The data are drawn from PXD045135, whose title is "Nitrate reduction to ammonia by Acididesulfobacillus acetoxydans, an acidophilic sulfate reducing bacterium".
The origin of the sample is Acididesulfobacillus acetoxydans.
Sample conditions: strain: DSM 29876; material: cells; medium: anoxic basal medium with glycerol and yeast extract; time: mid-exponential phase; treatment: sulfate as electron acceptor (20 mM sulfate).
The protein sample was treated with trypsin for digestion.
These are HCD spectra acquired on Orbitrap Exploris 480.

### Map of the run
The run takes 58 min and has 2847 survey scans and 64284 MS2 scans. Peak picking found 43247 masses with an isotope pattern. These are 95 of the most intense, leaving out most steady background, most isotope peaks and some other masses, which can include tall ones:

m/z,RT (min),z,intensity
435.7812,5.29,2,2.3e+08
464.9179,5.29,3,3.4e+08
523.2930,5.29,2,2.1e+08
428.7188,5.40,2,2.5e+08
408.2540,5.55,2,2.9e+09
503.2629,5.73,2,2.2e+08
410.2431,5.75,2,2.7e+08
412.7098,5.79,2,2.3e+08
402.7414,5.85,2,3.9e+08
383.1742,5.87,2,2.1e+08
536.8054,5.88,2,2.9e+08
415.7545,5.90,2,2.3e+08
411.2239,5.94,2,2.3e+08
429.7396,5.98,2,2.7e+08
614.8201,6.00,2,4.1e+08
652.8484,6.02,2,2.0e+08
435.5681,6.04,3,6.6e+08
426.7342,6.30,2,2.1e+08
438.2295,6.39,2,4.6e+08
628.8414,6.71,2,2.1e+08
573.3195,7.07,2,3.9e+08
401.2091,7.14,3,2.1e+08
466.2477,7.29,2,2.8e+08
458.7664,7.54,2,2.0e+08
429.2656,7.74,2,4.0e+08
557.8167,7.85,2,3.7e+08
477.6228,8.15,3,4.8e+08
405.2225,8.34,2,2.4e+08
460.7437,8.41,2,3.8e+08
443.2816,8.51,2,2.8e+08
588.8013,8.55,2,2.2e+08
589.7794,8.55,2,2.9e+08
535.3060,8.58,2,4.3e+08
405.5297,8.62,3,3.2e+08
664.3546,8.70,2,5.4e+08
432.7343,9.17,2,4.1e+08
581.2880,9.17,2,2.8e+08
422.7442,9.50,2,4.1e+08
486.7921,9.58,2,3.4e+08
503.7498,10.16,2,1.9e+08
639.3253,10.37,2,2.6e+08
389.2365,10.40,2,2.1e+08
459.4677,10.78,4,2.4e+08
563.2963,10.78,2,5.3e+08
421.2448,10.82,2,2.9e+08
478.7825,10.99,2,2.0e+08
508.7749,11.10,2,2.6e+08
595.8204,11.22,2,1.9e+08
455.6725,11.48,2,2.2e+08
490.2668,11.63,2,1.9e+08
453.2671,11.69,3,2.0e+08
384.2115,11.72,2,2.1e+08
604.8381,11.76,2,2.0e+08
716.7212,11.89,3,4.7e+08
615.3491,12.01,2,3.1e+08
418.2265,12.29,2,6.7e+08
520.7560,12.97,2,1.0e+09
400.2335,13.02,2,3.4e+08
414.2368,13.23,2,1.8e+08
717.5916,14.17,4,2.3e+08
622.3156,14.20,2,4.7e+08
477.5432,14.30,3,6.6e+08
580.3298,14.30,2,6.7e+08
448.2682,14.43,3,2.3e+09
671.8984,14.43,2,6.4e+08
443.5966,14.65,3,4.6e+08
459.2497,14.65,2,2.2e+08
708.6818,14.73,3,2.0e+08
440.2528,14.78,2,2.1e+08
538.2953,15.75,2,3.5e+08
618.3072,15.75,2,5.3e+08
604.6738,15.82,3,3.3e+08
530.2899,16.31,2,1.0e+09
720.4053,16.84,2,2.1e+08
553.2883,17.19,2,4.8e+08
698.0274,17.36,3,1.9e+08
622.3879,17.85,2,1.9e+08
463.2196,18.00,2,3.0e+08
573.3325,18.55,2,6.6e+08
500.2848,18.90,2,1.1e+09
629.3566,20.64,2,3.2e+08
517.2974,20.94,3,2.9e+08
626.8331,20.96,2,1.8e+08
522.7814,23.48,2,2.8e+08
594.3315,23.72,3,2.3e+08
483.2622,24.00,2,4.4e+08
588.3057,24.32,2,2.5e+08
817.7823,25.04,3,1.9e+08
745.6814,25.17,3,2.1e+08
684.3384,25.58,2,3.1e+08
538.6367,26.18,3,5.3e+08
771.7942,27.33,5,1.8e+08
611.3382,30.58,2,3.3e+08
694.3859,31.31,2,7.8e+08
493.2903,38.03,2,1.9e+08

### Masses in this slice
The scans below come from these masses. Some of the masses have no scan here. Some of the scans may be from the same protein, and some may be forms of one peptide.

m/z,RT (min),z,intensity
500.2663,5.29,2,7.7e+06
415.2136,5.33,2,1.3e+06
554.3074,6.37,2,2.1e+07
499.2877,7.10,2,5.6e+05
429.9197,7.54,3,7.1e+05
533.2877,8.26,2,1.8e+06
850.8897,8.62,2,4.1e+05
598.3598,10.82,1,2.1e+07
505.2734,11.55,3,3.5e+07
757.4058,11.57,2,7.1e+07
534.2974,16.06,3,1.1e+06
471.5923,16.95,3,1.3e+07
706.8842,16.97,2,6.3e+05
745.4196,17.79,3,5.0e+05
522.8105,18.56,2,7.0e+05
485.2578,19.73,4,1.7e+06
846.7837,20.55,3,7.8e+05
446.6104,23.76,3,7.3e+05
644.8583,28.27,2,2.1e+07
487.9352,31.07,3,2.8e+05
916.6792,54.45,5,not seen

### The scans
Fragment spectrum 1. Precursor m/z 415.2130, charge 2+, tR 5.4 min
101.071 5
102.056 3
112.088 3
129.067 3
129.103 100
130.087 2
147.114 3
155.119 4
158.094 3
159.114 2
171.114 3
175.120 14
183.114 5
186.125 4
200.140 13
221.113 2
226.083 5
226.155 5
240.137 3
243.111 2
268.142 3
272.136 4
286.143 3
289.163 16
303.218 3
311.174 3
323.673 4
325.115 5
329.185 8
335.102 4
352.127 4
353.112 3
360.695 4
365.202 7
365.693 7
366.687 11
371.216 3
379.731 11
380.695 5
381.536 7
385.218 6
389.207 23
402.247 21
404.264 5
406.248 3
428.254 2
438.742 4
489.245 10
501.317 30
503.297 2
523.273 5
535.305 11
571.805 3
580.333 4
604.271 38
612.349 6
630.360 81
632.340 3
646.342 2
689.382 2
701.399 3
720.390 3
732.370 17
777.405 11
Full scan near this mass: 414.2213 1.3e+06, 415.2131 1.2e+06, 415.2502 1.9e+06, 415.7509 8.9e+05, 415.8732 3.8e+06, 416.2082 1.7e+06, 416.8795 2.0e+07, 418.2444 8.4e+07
Best candidate: PKDAENR
Confidence: 98%
Assigned peaks:
| m/z | ion |
|---|---|
| 102.06 | imm E |
| 112.09 | imm R-NH3 |
| 158.09 | y1-NH3 |
| 175.12 | y1 |
| 226.16 | b2 |
| 272.14 | y2-NH3 |
| 289.16 | y2 |
| 366.69 | y6^2 |
| 489.25 | y4 |
| 604.27 | y5 |
| 732.37 | y6 |

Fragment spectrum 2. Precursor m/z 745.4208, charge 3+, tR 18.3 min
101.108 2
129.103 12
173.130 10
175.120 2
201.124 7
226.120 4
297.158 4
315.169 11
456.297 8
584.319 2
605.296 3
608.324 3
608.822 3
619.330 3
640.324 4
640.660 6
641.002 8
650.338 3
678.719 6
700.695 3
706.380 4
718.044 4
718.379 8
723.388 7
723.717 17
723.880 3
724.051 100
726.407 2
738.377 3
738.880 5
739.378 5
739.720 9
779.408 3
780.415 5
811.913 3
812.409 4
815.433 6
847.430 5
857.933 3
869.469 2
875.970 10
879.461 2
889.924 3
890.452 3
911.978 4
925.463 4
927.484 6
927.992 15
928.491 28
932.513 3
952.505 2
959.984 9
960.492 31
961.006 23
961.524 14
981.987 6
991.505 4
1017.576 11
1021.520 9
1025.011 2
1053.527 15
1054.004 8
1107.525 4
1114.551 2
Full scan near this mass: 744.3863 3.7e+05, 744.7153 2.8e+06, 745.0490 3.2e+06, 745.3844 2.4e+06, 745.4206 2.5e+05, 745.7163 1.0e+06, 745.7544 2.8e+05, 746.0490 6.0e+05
Best candidate: TVLGLSNVSQKSPDRHLINR
Confidence: 90%
Assigned peaks:
| m/z | ion |
|---|---|
| 101.11 | imm K |
| 173.13 | a2 |
| 175.12 | y1 |
| 201.12 | b2 |
| 875.97 | y15^2 |
| 932.51 | y16^2 |
| 952.51 | y17-NH3^2 |
| 1017.58 | y18^2 |

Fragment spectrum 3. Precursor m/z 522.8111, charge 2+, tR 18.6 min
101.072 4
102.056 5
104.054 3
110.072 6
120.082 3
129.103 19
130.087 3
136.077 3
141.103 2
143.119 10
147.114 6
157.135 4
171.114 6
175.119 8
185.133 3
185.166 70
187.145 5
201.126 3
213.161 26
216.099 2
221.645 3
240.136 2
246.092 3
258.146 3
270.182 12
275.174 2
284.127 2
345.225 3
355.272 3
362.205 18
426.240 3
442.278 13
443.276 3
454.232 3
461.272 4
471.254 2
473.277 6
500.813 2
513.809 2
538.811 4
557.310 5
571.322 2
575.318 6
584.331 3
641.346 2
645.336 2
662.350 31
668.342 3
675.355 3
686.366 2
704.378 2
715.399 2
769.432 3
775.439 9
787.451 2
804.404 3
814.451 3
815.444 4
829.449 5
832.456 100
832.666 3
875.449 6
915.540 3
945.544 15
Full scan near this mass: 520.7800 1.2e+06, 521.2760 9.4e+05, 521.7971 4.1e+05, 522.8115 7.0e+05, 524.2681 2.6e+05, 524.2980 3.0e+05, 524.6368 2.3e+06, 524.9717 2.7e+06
Best candidate: VLGLSNVSQK
Confidence: 99%
Assigned peaks:
| m/z | ion |
|---|---|
| 101.07 | imm Q |
| 129.10 | y1-H2O |
| 130.09 | y1-NH3 |
| 143.12 | LG-CO internal |
| 147.11 | y1 |
| 171.11 | LG internal |
| 185.17 | a2 |
| 201.13 | LS internal |
| 213.16 | b2 |
| 216.10 | SQ internal |
| 258.15 | y2-NH3 |
| 270.18 | b3 |
| 275.17 | y2 |
| 362.21 | y3 |
| 461.27 | y4 |
| 473.28 | y9^2 |
| 513.81 | parent-H2O^2 |
| 557.31 | y5-H2O |
| 575.32 | y5 |
| 645.34 | y6-NH3 |
| 662.35 | y6 |
| 775.44 | y7 |
| 814.45 | y8-H2O |
| 815.44 | y8-NH3 |
| 832.46 | y8 |
| 945.54 | y9 |

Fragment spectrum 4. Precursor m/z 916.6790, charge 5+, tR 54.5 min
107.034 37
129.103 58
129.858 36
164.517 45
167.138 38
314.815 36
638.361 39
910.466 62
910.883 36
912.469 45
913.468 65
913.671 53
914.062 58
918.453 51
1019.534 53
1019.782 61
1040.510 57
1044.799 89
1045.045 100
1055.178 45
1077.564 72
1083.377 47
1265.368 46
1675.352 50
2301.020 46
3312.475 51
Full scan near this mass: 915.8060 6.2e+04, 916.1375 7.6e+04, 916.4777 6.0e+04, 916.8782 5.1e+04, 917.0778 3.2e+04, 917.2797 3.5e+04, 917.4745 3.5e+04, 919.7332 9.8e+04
Best candidate: unknown

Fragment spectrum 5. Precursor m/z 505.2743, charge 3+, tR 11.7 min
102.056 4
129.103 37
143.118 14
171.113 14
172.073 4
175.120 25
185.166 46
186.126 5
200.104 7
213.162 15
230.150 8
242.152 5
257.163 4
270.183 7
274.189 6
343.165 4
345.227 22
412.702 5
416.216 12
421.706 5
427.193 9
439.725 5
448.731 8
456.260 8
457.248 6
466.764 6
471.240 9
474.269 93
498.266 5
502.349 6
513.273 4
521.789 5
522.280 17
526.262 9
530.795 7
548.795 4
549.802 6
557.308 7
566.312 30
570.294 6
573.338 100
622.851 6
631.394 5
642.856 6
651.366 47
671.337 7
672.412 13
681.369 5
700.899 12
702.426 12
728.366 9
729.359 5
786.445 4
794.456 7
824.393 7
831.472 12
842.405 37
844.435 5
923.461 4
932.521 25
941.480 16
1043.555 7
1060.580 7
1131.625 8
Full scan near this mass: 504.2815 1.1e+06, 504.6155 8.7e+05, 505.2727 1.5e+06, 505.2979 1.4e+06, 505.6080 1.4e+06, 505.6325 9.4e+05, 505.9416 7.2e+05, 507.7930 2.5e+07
Best candidate: TKGEPGTGNVVEAVR
Confidence: 99%
Assigned peaks:
| m/z | ion |
|---|---|
| 102.06 | imm E |
| 143.12 | AV-CO internal |
| 171.11 | AV internal |
| 172.07 | GN internal |
| 175.12 | y1 |
| 186.13 | KG internal |
| 230.15 | b2 |
| 257.16 | y2-NH3 |
| 274.19 | y2 |
| 345.23 | y3 |
| 412.70 | b9-H2O^2 |
| 416.22 | b4 |
| 421.71 | b9^2 |
| 427.19 | PGTGN internal |
| 456.26 | y4-H2O |
| 457.25 | y4-NH3 |
| 471.24 | b10^2 |
| 474.27 | y4 |
| 513.27 | b5 |
| 526.26 | PGTGNV internal |
| 549.80 | y11^2 |
| 570.29 | b6 |
| 573.34 | y5 |
| 671.34 | b7 |
| 672.41 | y6 |
| 728.37 | b8 |
| 786.45 | y7 |
| 824.39 | b9-H2O |
| 842.41 | b9 |
| 923.46 | b10-H2O |
| 941.48 | b10 |

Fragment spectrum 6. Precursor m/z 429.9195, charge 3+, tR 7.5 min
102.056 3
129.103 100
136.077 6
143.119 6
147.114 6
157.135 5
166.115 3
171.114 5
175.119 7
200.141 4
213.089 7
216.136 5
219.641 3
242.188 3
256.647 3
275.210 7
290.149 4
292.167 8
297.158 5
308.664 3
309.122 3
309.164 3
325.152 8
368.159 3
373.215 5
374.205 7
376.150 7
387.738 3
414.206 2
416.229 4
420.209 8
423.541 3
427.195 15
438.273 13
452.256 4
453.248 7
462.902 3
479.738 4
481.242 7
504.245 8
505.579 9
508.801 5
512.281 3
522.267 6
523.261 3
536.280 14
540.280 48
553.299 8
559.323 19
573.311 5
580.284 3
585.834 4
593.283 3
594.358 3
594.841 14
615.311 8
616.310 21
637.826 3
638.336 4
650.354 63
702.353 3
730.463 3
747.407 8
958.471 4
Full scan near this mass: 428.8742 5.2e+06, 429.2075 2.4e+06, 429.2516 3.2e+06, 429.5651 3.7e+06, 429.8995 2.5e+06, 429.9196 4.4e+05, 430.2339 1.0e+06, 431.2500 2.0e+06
Best candidate: VATIEKVESRR
Confidence: 90%
Assigned peaks:
| m/z | ion |
|---|---|
| 102.06 | imm E |
| 143.12 | a2 |
| 166.12 | y2^2 |
| 171.11 | b2 |
| 175.12 | y1 |
| 373.22 | y9^3 |
| 387.74 | y6^2 |
| 452.26 | y7^2 |
| 508.80 | y8^2 |
| 559.32 | y9^2 |
| 585.83 | y10-H2O^2 |
| 594.84 | y10^2 |

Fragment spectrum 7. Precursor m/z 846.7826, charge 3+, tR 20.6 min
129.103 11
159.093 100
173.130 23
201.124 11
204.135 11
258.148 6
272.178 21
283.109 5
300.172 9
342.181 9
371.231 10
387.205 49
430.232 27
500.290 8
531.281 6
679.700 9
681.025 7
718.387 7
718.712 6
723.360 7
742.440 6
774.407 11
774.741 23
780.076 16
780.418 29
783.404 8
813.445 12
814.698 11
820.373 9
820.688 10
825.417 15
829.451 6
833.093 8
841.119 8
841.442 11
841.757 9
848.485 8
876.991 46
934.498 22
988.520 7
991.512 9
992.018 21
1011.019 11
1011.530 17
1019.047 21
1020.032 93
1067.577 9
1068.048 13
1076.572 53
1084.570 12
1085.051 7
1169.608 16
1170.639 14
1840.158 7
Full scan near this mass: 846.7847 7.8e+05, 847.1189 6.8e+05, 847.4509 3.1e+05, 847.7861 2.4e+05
Best candidate: SLWLGNDGPDVVDKTKGPKTPEGK
Confidence: 90%
Assigned peaks:
| m/z | ion |
|---|---|
| 129.10 | y1-H2O |
| 159.09 | imm W |
| 173.13 | a2 |
| 201.12 | b2 |
| 204.14 | y2 |
| 272.18 | LW-CO internal |
| 300.17 | LW internal |
| 387.21 | b3 |
| 430.23 | y4 |
| 500.29 | b4 |
| 531.28 | y5 |
| 742.44 | y14^2 |
| 780.08 | y22^3 |
| 780.42 | y22^3+i |
| 813.45 | y8 |
| 876.99 | y17^2 |
| 934.50 | y18^2 |
| 991.51 | y19^2 |
| 992.02 | y19^2+i |
| 1011.02 | y20-H2O^2 |
| 1011.53 | y20-H2O^2+i |
| 1020.03 | y20^2 |
| 1067.58 | y21-H2O^2 |
| 1068.05 | y21-NH3^2 |
| 1076.57 | y21^2 |
| 1169.61 | y22^2 |

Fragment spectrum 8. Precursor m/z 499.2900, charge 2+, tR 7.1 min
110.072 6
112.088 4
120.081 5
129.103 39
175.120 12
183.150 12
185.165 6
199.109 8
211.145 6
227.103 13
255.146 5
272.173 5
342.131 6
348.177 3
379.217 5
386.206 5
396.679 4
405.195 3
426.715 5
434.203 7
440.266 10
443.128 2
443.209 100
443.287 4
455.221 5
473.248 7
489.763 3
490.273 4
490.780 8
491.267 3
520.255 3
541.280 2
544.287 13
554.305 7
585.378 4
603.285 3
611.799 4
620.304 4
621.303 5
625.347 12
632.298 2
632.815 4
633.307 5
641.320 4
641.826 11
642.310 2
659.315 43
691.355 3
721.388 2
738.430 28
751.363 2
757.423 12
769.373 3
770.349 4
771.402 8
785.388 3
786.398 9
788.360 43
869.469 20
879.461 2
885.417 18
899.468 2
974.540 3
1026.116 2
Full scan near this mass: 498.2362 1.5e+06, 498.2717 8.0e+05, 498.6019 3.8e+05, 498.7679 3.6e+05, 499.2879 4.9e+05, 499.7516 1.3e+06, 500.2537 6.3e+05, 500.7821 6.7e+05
Best candidate: KMLANPAPR
Confidence: 99%
Assigned peaks:
| m/z | ion |
|---|---|
| 112.09 | imm R-NH3 |
| 175.12 | y1 |
| 255.15 | y2-NH3 |
| 272.17 | y2 |
| 440.27 | y4 |
| 490.27 | parent-H2O^2 |
| 490.78 | parent-NH3^2 |
| 541.28 | b5-NH3 |
| 554.31 | y5 |
| 625.35 | y6 |
| 738.43 | y7 |
| 869.47 | y8 |

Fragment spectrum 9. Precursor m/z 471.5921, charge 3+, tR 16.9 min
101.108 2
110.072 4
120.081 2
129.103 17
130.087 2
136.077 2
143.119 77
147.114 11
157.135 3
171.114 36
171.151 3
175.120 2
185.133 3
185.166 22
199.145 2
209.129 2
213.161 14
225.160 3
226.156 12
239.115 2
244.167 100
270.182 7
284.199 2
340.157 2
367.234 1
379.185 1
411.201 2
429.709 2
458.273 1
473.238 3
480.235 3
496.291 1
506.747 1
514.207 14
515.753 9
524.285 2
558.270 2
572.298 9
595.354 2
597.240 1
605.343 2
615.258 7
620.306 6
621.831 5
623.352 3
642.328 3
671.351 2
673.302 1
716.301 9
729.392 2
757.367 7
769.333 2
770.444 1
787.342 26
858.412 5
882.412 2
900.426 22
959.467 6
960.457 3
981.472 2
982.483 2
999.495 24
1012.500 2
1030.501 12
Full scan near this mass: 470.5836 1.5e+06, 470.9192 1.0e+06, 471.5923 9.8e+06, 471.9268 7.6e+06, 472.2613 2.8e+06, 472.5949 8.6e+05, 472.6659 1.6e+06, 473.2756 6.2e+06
Best candidate: AVVLATTHFNDPK
Confidence: 99%
Assigned peaks:
| m/z | ion |
|---|---|
| 101.11 | imm K |
| 110.07 | imm H |
| 120.08 | imm F |
| 129.10 | y1-H2O |
| 130.09 | y1-NH3 |
| 143.12 | a2 |
| 147.11 | y1 |
| 171.11 | b2 |
| 171.15 | VV-CO internal |
| 185.17 | VL-CO internal |
| 199.15 | VV internal |
| 213.16 | VL internal |
| 226.16 | y2-H2O |
| 239.12 | TH internal |
| 244.17 | y2 |
| 270.18 | b3 |
| 284.20 | VLA internal |
| 379.19 | y6^2 |
| 411.20 | ATTH internal |
| 429.71 | y7^2 |
| 473.24 | y4 |
| 480.24 | y8^2 |
| 506.75 | y9-H2O^2 |
| 514.21 | HFND internal |
| 515.75 | y9^2 |
| 572.30 | y10^2 |
| 620.31 | y5 |
| 621.83 | y11^2 |
| 757.37 | y6 |
| 858.41 | y7 |
| 959.47 | y8 |
| 1030.50 | y9 |

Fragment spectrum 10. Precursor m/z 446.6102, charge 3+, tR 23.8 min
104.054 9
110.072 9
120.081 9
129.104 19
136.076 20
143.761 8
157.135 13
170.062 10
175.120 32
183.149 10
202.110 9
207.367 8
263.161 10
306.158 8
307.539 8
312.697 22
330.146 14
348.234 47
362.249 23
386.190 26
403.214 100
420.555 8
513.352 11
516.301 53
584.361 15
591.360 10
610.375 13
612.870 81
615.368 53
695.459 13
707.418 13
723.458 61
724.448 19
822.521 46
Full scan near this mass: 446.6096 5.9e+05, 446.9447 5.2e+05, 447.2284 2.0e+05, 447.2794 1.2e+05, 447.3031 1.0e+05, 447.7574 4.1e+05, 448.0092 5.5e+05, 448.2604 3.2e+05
Best candidate: IGTRVPVVLPMR
Confidence: 99%
Assigned peaks:
| m/z | ion |
|---|---|
| 104.05 | imm M |
| 175.12 | y1 |
| 202.11 | y3^2 |
| 306.16 | y2 |
| 312.70 | b6^2 |
| 386.19 | y3-NH3 |
| 403.21 | y3 |
| 516.30 | y4 |
| 584.36 | y10^2 |
| 612.87 | y11^2 |
| 615.37 | y5 |
| 695.46 | a7 |
| 723.46 | b7 |
| 822.52 | b8 |

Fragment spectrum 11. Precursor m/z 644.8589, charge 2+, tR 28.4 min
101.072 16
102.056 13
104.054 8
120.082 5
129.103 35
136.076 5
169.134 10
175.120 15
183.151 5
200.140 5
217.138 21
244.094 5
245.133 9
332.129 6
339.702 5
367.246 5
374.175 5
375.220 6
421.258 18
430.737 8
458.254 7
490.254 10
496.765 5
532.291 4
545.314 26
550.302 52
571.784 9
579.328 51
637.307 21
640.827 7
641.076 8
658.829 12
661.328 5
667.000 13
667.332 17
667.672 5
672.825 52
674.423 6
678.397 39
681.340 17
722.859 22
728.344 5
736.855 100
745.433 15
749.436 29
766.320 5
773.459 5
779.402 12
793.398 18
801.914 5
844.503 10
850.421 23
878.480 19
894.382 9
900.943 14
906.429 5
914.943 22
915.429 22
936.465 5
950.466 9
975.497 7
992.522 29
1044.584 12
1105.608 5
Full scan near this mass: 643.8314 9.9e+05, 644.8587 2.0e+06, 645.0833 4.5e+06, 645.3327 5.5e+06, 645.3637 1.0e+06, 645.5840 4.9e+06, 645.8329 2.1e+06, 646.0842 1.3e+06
Best candidate: IMEAVSIPVMAK
Confidence: 90%
Assigned peaks:
| m/z | ion |
|---|---|
| 102.06 | imm E |
| 104.05 | imm M |
| 129.10 | y1-H2O |
| 200.14 | y2-H2O |
| 217.14 | a2 |
| 245.13 | b2 |
| 374.18 | b3 |
| 545.31 | y5 |
| 745.43 | y7 |
| 844.50 | y8 |
| 1044.58 | y10 |
Probable second peptide in the scan: PIRPDERDYMAQINEAKEFVR (4+), giving y1 175.12, b3 367.25, y3 421.26, y4 550.30, b5 579.33, y5 678.40, y6 749.44, y7 878.48, y8 992.52, y9 1105.61

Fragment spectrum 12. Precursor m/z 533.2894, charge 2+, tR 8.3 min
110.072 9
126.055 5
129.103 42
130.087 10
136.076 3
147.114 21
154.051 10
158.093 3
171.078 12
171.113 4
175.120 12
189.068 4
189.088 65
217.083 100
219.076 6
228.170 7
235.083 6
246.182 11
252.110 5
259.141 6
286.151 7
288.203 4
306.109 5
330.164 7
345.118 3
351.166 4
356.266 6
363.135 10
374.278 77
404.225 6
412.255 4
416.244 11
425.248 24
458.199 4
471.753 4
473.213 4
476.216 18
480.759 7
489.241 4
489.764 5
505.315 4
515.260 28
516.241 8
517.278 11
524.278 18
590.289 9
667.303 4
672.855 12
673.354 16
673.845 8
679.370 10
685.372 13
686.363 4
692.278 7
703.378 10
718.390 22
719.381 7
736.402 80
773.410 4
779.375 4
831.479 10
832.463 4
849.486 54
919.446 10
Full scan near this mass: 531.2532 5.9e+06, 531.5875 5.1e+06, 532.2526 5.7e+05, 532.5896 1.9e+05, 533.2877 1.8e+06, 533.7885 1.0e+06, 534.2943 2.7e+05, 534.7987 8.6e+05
Best candidate: SEIGSW(+31.99)KVK
Confidence: 90%
Assigned peaks:
| m/z | ion |
|---|---|
| 129.10 | y1-H2O |
| 130.09 | y1-NH3 |
| 147.11 | y1 |
| 171.11 | IG internal |
| 189.09 | a2 |
| 217.08 | b2 |
| 228.17 | y2-H2O |
| 246.18 | y2 |
| 306.11 | SW(+31.99) internal |
| 330.16 | b3 |
| 356.27 | y3-H2O |
| 374.28 | y3 |
| 416.24 | y7-H2O^2 |
| 425.25 | y7^2 |
| 476.22 | IGSW(+31.99) internal |
| 480.76 | y8-H2O^2 |
| 489.76 | y8^2 |
| 524.28 | parent-H2O^2 |
| 679.37 | y5 |
| 692.28 | b6 |
| 718.39 | y6-H2O |
| 719.38 | y6-NH3 |
| 736.40 | y6 |
| 831.48 | y7-H2O |
| 832.46 | y7-NH3 |
| 849.49 | y7 |
| 919.45 | b8 |

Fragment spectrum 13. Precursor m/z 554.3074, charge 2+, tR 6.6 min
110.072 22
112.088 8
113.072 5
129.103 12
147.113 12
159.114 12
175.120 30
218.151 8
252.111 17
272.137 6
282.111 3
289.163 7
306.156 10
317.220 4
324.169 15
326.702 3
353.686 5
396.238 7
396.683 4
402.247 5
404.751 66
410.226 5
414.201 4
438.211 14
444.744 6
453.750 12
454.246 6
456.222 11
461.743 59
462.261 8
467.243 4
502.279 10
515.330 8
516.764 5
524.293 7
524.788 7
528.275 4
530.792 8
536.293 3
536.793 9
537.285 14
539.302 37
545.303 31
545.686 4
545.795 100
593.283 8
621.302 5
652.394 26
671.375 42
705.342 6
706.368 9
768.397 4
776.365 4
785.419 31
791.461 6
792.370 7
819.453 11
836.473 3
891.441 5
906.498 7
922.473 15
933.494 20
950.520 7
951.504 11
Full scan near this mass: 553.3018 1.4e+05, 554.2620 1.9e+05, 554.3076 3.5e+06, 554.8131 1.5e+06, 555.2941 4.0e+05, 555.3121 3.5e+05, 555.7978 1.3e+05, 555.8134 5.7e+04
Best candidate: SPDRHLINR
Confidence: 99%
Assigned peaks:
| m/z | ion |
|---|---|
| 110.07 | imm H |
| 112.09 | imm R-NH3 |
| 175.12 | y1 |
| 272.14 | y2-NH3 |
| 282.11 | b3-H2O |
| 289.16 | y2 |
| 326.70 | y5^2 |
| 353.69 | b6^2 |
| 396.24 | y6-NH3^2 |
| 402.25 | y3 |
| 404.75 | y6^2 |
| 410.23 | b7^2 |
| 438.21 | b4-H2O |
| 453.75 | y7-NH3^2 |
| 456.22 | b4 |
| 462.26 | y7^2 |
| 502.28 | y8-NH3^2 |
| 515.33 | y4 |
| 545.30 | parent-H2O^2 |
| 545.80 | parent-NH3^2 |
| 593.28 | b5 |
| 652.39 | y5 |
| 706.37 | b6 |
| 791.46 | y6-NH3 |
| 819.45 | b7 |
| 906.50 | y7-NH3 |
| 933.49 | b8 |

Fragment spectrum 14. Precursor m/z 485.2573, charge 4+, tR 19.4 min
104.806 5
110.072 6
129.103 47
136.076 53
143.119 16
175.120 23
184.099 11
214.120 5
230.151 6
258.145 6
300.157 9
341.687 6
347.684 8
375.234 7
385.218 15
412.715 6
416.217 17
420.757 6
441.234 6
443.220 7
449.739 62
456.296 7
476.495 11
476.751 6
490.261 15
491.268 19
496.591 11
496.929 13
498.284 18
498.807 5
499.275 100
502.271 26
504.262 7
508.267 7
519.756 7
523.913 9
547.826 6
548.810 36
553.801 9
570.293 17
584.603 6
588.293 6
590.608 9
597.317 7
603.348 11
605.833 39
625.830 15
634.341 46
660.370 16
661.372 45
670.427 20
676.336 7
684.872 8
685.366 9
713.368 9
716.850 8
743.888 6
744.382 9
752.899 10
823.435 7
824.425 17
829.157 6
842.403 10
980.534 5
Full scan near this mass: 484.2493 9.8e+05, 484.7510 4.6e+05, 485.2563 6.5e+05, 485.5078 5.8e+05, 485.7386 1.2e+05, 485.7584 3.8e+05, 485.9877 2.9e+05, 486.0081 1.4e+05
Against scan 5, the neutral mass is about 424.20 Da heavier. Shared peaks include scan 5's b2, b4, b6, b9 and y1.
Best candidate: TKGEPGTGNVVEAVRHMR
Confidence: 99%
Assigned peaks:
| m/z | ion |
|---|---|
| 110.07 | imm H |
| 175.12 | y1 |
| 214.12 | NV internal |
| 230.15 | b2 |
| 300.16 | y7^3 |
| 385.22 | y6^2 |
| 416.22 | b4 |
| 441.23 | y7-NH3^2 |
| 443.22 | y3 |
| 449.74 | y7^2 |
| 490.26 | y8-H2O^2 |
| 499.28 | y8^2 |
| 508.27 | y14^3 |
| 548.81 | y9^2 |
| 570.29 | b6 |
| 597.32 | y10-NH3^2 |
| 605.83 | y10^2 |
| 625.83 | y11-NH3^2 |
| 634.34 | y11^2 |
| 684.87 | y12^2 |
| 713.37 | y13^2 |
| 752.90 | y14-H2O^2 |
| 842.40 | b9 |
Probable second peptide in the scan: GSYGIDISR (2+), giving y3 375.23, y5 603.35, y6 660.37, y7 823.44

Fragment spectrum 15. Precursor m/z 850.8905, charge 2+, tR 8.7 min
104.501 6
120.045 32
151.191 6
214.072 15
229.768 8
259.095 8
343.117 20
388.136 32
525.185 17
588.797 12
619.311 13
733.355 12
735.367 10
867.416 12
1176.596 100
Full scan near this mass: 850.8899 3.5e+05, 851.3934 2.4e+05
Best candidate: EELAGFFPEMDPYR
Confidence: 60%
Lower-ranked matches: something else 40%
Assigned peaks:
| m/z | ion |
|---|---|
| 259.10 | b2 |

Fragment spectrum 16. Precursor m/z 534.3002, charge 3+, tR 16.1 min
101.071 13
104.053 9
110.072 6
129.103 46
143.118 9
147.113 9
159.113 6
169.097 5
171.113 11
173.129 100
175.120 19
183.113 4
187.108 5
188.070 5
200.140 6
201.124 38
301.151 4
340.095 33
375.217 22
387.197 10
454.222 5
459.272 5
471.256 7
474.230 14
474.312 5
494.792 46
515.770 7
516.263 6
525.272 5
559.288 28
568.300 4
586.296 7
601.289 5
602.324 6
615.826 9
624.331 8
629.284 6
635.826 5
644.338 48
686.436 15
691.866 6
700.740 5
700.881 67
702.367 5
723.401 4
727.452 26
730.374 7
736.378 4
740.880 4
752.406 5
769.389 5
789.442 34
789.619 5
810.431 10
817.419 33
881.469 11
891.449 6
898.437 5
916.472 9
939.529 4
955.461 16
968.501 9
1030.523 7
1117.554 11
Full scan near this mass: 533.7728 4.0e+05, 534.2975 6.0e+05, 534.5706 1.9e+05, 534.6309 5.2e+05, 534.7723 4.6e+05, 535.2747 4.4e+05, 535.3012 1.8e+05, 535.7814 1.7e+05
Compared with scan 2, this peptide measures about 633.36 Da lighter. Shared peaks include scan 2's b2 and y1. Shifted by that mass, divided by the ion's charge: that scan's y15^2 to 559.29 (y10^2 here), y16^2 to 615.83 (y11^2 here), y18^2 to 700.88 (y13^2 here).
Best candidate: TVLGLSNVSQKSPDR
Confidence: 99%
Assigned peaks:
| m/z | ion |
|---|---|
| 101.07 | imm Q |
| 143.12 | LG-CO internal |
| 159.11 | VS-CO internal |
| 169.10 | VS-H2O internal |
| 171.11 | LG internal |
| 173.13 | a2 |
| 175.12 | y1 |
| 183.11 | b2-H2O |
| 187.11 | VS internal |
| 201.12 | b2 |
| 301.15 | SNV internal |
| 387.20 | y3 |
| 474.23 | y4 |
| 515.77 | y9^2 |
| 559.29 | y10^2 |
| 602.32 | y5 |
| 615.83 | y11^2 |
| 635.83 | y12-NH3^2 |
| 644.34 | y12^2 |
| 691.87 | y13-H2O^2 |
| 700.88 | y13^2 |
| 730.37 | y6 |
| 817.42 | y7 |
| 916.47 | y8 |
| 1030.52 | y9 |
| 1117.55 | y10 |

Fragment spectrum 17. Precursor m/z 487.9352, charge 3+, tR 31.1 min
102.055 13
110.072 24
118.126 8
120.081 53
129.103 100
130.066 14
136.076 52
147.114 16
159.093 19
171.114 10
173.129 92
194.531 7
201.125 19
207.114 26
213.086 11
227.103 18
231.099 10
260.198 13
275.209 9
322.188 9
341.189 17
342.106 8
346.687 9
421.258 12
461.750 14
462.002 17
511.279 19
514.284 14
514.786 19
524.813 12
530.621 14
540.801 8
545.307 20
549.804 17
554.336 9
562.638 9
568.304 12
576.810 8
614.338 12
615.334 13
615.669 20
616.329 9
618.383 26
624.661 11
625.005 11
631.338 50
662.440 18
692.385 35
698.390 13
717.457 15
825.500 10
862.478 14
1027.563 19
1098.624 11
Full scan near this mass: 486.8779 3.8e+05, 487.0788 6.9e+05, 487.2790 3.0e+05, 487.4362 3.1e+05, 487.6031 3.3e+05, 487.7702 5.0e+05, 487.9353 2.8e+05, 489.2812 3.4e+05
Best candidate: SIYADSYLKVFR
Confidence: 99%
Assigned peaks:
| m/z | ion |
|---|---|
| 120.08 | imm F |
| 136.08 | imm Y |
| 173.13 | a2 |
| 201.13 | b2 |
| 322.19 | y2 |
| 421.26 | y3 |
| 514.28 | y8^2 |
| 540.80 | y9-H2O^2 |
| 549.80 | y9^2 |
| 631.34 | y10^2 |
| 662.44 | y5 |
| 825.50 | y6 |
| 1027.56 | y8 |

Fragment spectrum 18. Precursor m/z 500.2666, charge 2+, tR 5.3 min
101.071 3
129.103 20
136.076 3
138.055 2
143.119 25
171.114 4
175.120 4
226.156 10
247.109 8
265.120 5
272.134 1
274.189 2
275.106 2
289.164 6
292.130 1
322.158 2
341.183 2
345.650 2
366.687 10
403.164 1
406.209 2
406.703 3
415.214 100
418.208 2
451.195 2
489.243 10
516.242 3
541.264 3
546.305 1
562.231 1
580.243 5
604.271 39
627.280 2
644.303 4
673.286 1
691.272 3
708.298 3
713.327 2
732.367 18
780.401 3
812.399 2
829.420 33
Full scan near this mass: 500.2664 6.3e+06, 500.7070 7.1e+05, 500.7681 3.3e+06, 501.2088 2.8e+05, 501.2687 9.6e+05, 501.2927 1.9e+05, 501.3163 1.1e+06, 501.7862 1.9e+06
Compared with scan 1, this peptide measures about 170.11 Da heavier. Shared peaks include that scan's y1, y2, y4, y5, y6 and y6^2.
Best candidate: GIPKDAENR
Confidence: 99%
Assigned peaks:
| m/z | ion |
|---|---|
| 143.12 | a2 |
| 171.11 | b2 |
| 175.12 | y1 |
| 226.16 | PK internal |
| 272.13 | y2-NH3 |
| 289.16 | y2 |
| 341.18 | PKD internal |
| 366.69 | y6^2 |
| 406.21 | y7-H2O^2 |
| 406.70 | y7-NH3^2 |
| 415.21 | y7^2 |
| 418.21 | y3 |
| 489.24 | y4 |
| 541.26 | PKDAE internal |
| 604.27 | y5 |
| 732.37 | y6 |
| 812.40 | y7-NH3 |
| 829.42 | y7 |

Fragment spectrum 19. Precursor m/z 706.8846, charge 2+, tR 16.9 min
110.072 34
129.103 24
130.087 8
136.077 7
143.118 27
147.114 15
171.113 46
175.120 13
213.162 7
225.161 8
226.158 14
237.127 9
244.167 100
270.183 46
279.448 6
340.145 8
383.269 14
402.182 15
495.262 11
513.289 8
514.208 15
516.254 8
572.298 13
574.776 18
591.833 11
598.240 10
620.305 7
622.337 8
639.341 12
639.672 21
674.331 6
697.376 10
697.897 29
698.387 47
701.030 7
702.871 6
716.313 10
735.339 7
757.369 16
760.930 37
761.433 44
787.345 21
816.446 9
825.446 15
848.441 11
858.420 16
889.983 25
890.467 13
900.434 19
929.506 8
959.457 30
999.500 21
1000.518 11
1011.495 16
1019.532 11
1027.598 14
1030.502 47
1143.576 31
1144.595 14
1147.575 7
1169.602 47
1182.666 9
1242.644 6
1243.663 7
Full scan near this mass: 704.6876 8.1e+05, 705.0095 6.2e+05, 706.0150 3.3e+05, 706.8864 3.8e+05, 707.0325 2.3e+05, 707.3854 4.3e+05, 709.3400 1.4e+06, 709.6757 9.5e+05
The same neutral mass as scan 9, at another charge and at about the same time. Recurring here: that scan's y1, y2, y5, y6, y7, y8, y9 and y10^2.
Best candidate: AVVLATTHFNDPK
Confidence: 99%
Assigned peaks:
| m/z | ion |
|---|---|
| 110.07 | imm H |
| 129.10 | y1-H2O |
| 130.09 | y1-NH3 |
| 143.12 | a2 |
| 147.11 | y1 |
| 171.11 | b2 |
| 213.16 | VL internal |
| 226.16 | y2-H2O |
| 244.17 | y2 |
| 270.18 | b3 |
| 383.27 | b4 |
| 514.21 | HFND internal |
| 572.30 | y10^2 |
| 620.31 | y5 |
| 757.37 | y6 |
| 858.42 | y7 |
| 959.46 | y8 |
| 1030.50 | y9 |
| 1143.58 | y10 |
| 1169.60 | b11 |
| 1242.64 | y11 |

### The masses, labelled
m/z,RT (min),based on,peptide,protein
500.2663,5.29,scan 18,GIPKDAENR,"Dihydropteroate synthase, DHPS (A0A8S0XC08)"
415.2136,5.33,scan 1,PKDAENR,"Dihydropteroate synthase, DHPS (A0A8S0XC08)"
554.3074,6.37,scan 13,SPDRHLINR,"Dihydropteroate synthase, DHPS (A0A8S0XC08)"
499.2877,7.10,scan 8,KMLANPAPR,"Dihydropteroate synthase, DHPS (A0A8S0XC08)"
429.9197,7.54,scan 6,VATIEKVESRR,rsgA
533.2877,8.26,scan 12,SEIGSW(+31.99)KVK,pdxS
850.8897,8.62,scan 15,EELAGFFPEMDPYR (uncertain),"rsgA, if the peptide is right"
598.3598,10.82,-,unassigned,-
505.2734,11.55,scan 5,TKGEPGTGNVVEAVR,pdxS
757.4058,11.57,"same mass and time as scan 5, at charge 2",TKGEPGTGNVVEAVR,pdxS
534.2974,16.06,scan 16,TVLGLSNVSQKSPDR,"Dihydropteroate synthase, DHPS (A0A8S0XC08)"
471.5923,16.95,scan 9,AVVLATTHFNDPK,pdxS
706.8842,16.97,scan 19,AVVLATTHFNDPK,pdxS
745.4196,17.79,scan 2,TVLGLSNVSQKSPDRHLINR,"Dihydropteroate synthase, DHPS (A0A8S0XC08)"
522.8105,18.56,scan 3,VLGLSNVSQK,"Dihydropteroate synthase, DHPS (A0A8S0XC08)"
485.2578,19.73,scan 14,TKGEPGTGNVVEAVRHMR,pdxS
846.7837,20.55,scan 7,SLWLGNDGPDVVDKTKGPKTPEGK,"Formate dehydrogenase, nitrate-inducible, major subunit (A0A8S0VXR2)"
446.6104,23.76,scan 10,IGTRVPVVLPMR,"L-lysine 2,3-aminomutase (A0A8S0WP87)"
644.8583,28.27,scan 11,IMEAVSIPVMAK,pdxS
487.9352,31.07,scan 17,SIYADSYLKVFR,"Dihydropteroate synthase, DHPS (A0A8S0XC08)"
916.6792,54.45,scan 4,unassigned,-

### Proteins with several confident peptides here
- Scans 1, 2, 3, 8, 13, 16, 17 and 18: 8 peptides of Dihydropteroate synthase, DHPS (DEACI_1300, A0A8S0XC08). These scans cover residues 130-138, 186-214 and 251-262 of its 264 residues.
- Scans 5, 9, 11, 12, 14 and 19: 5 peptides of Pyridoxal 5'-phosphate synthase subunit PdxS (pdxS, A0A8S0XAI0). These scans cover residues 2-10, 70-81, 148-165 and 250-262 of its 294 residues.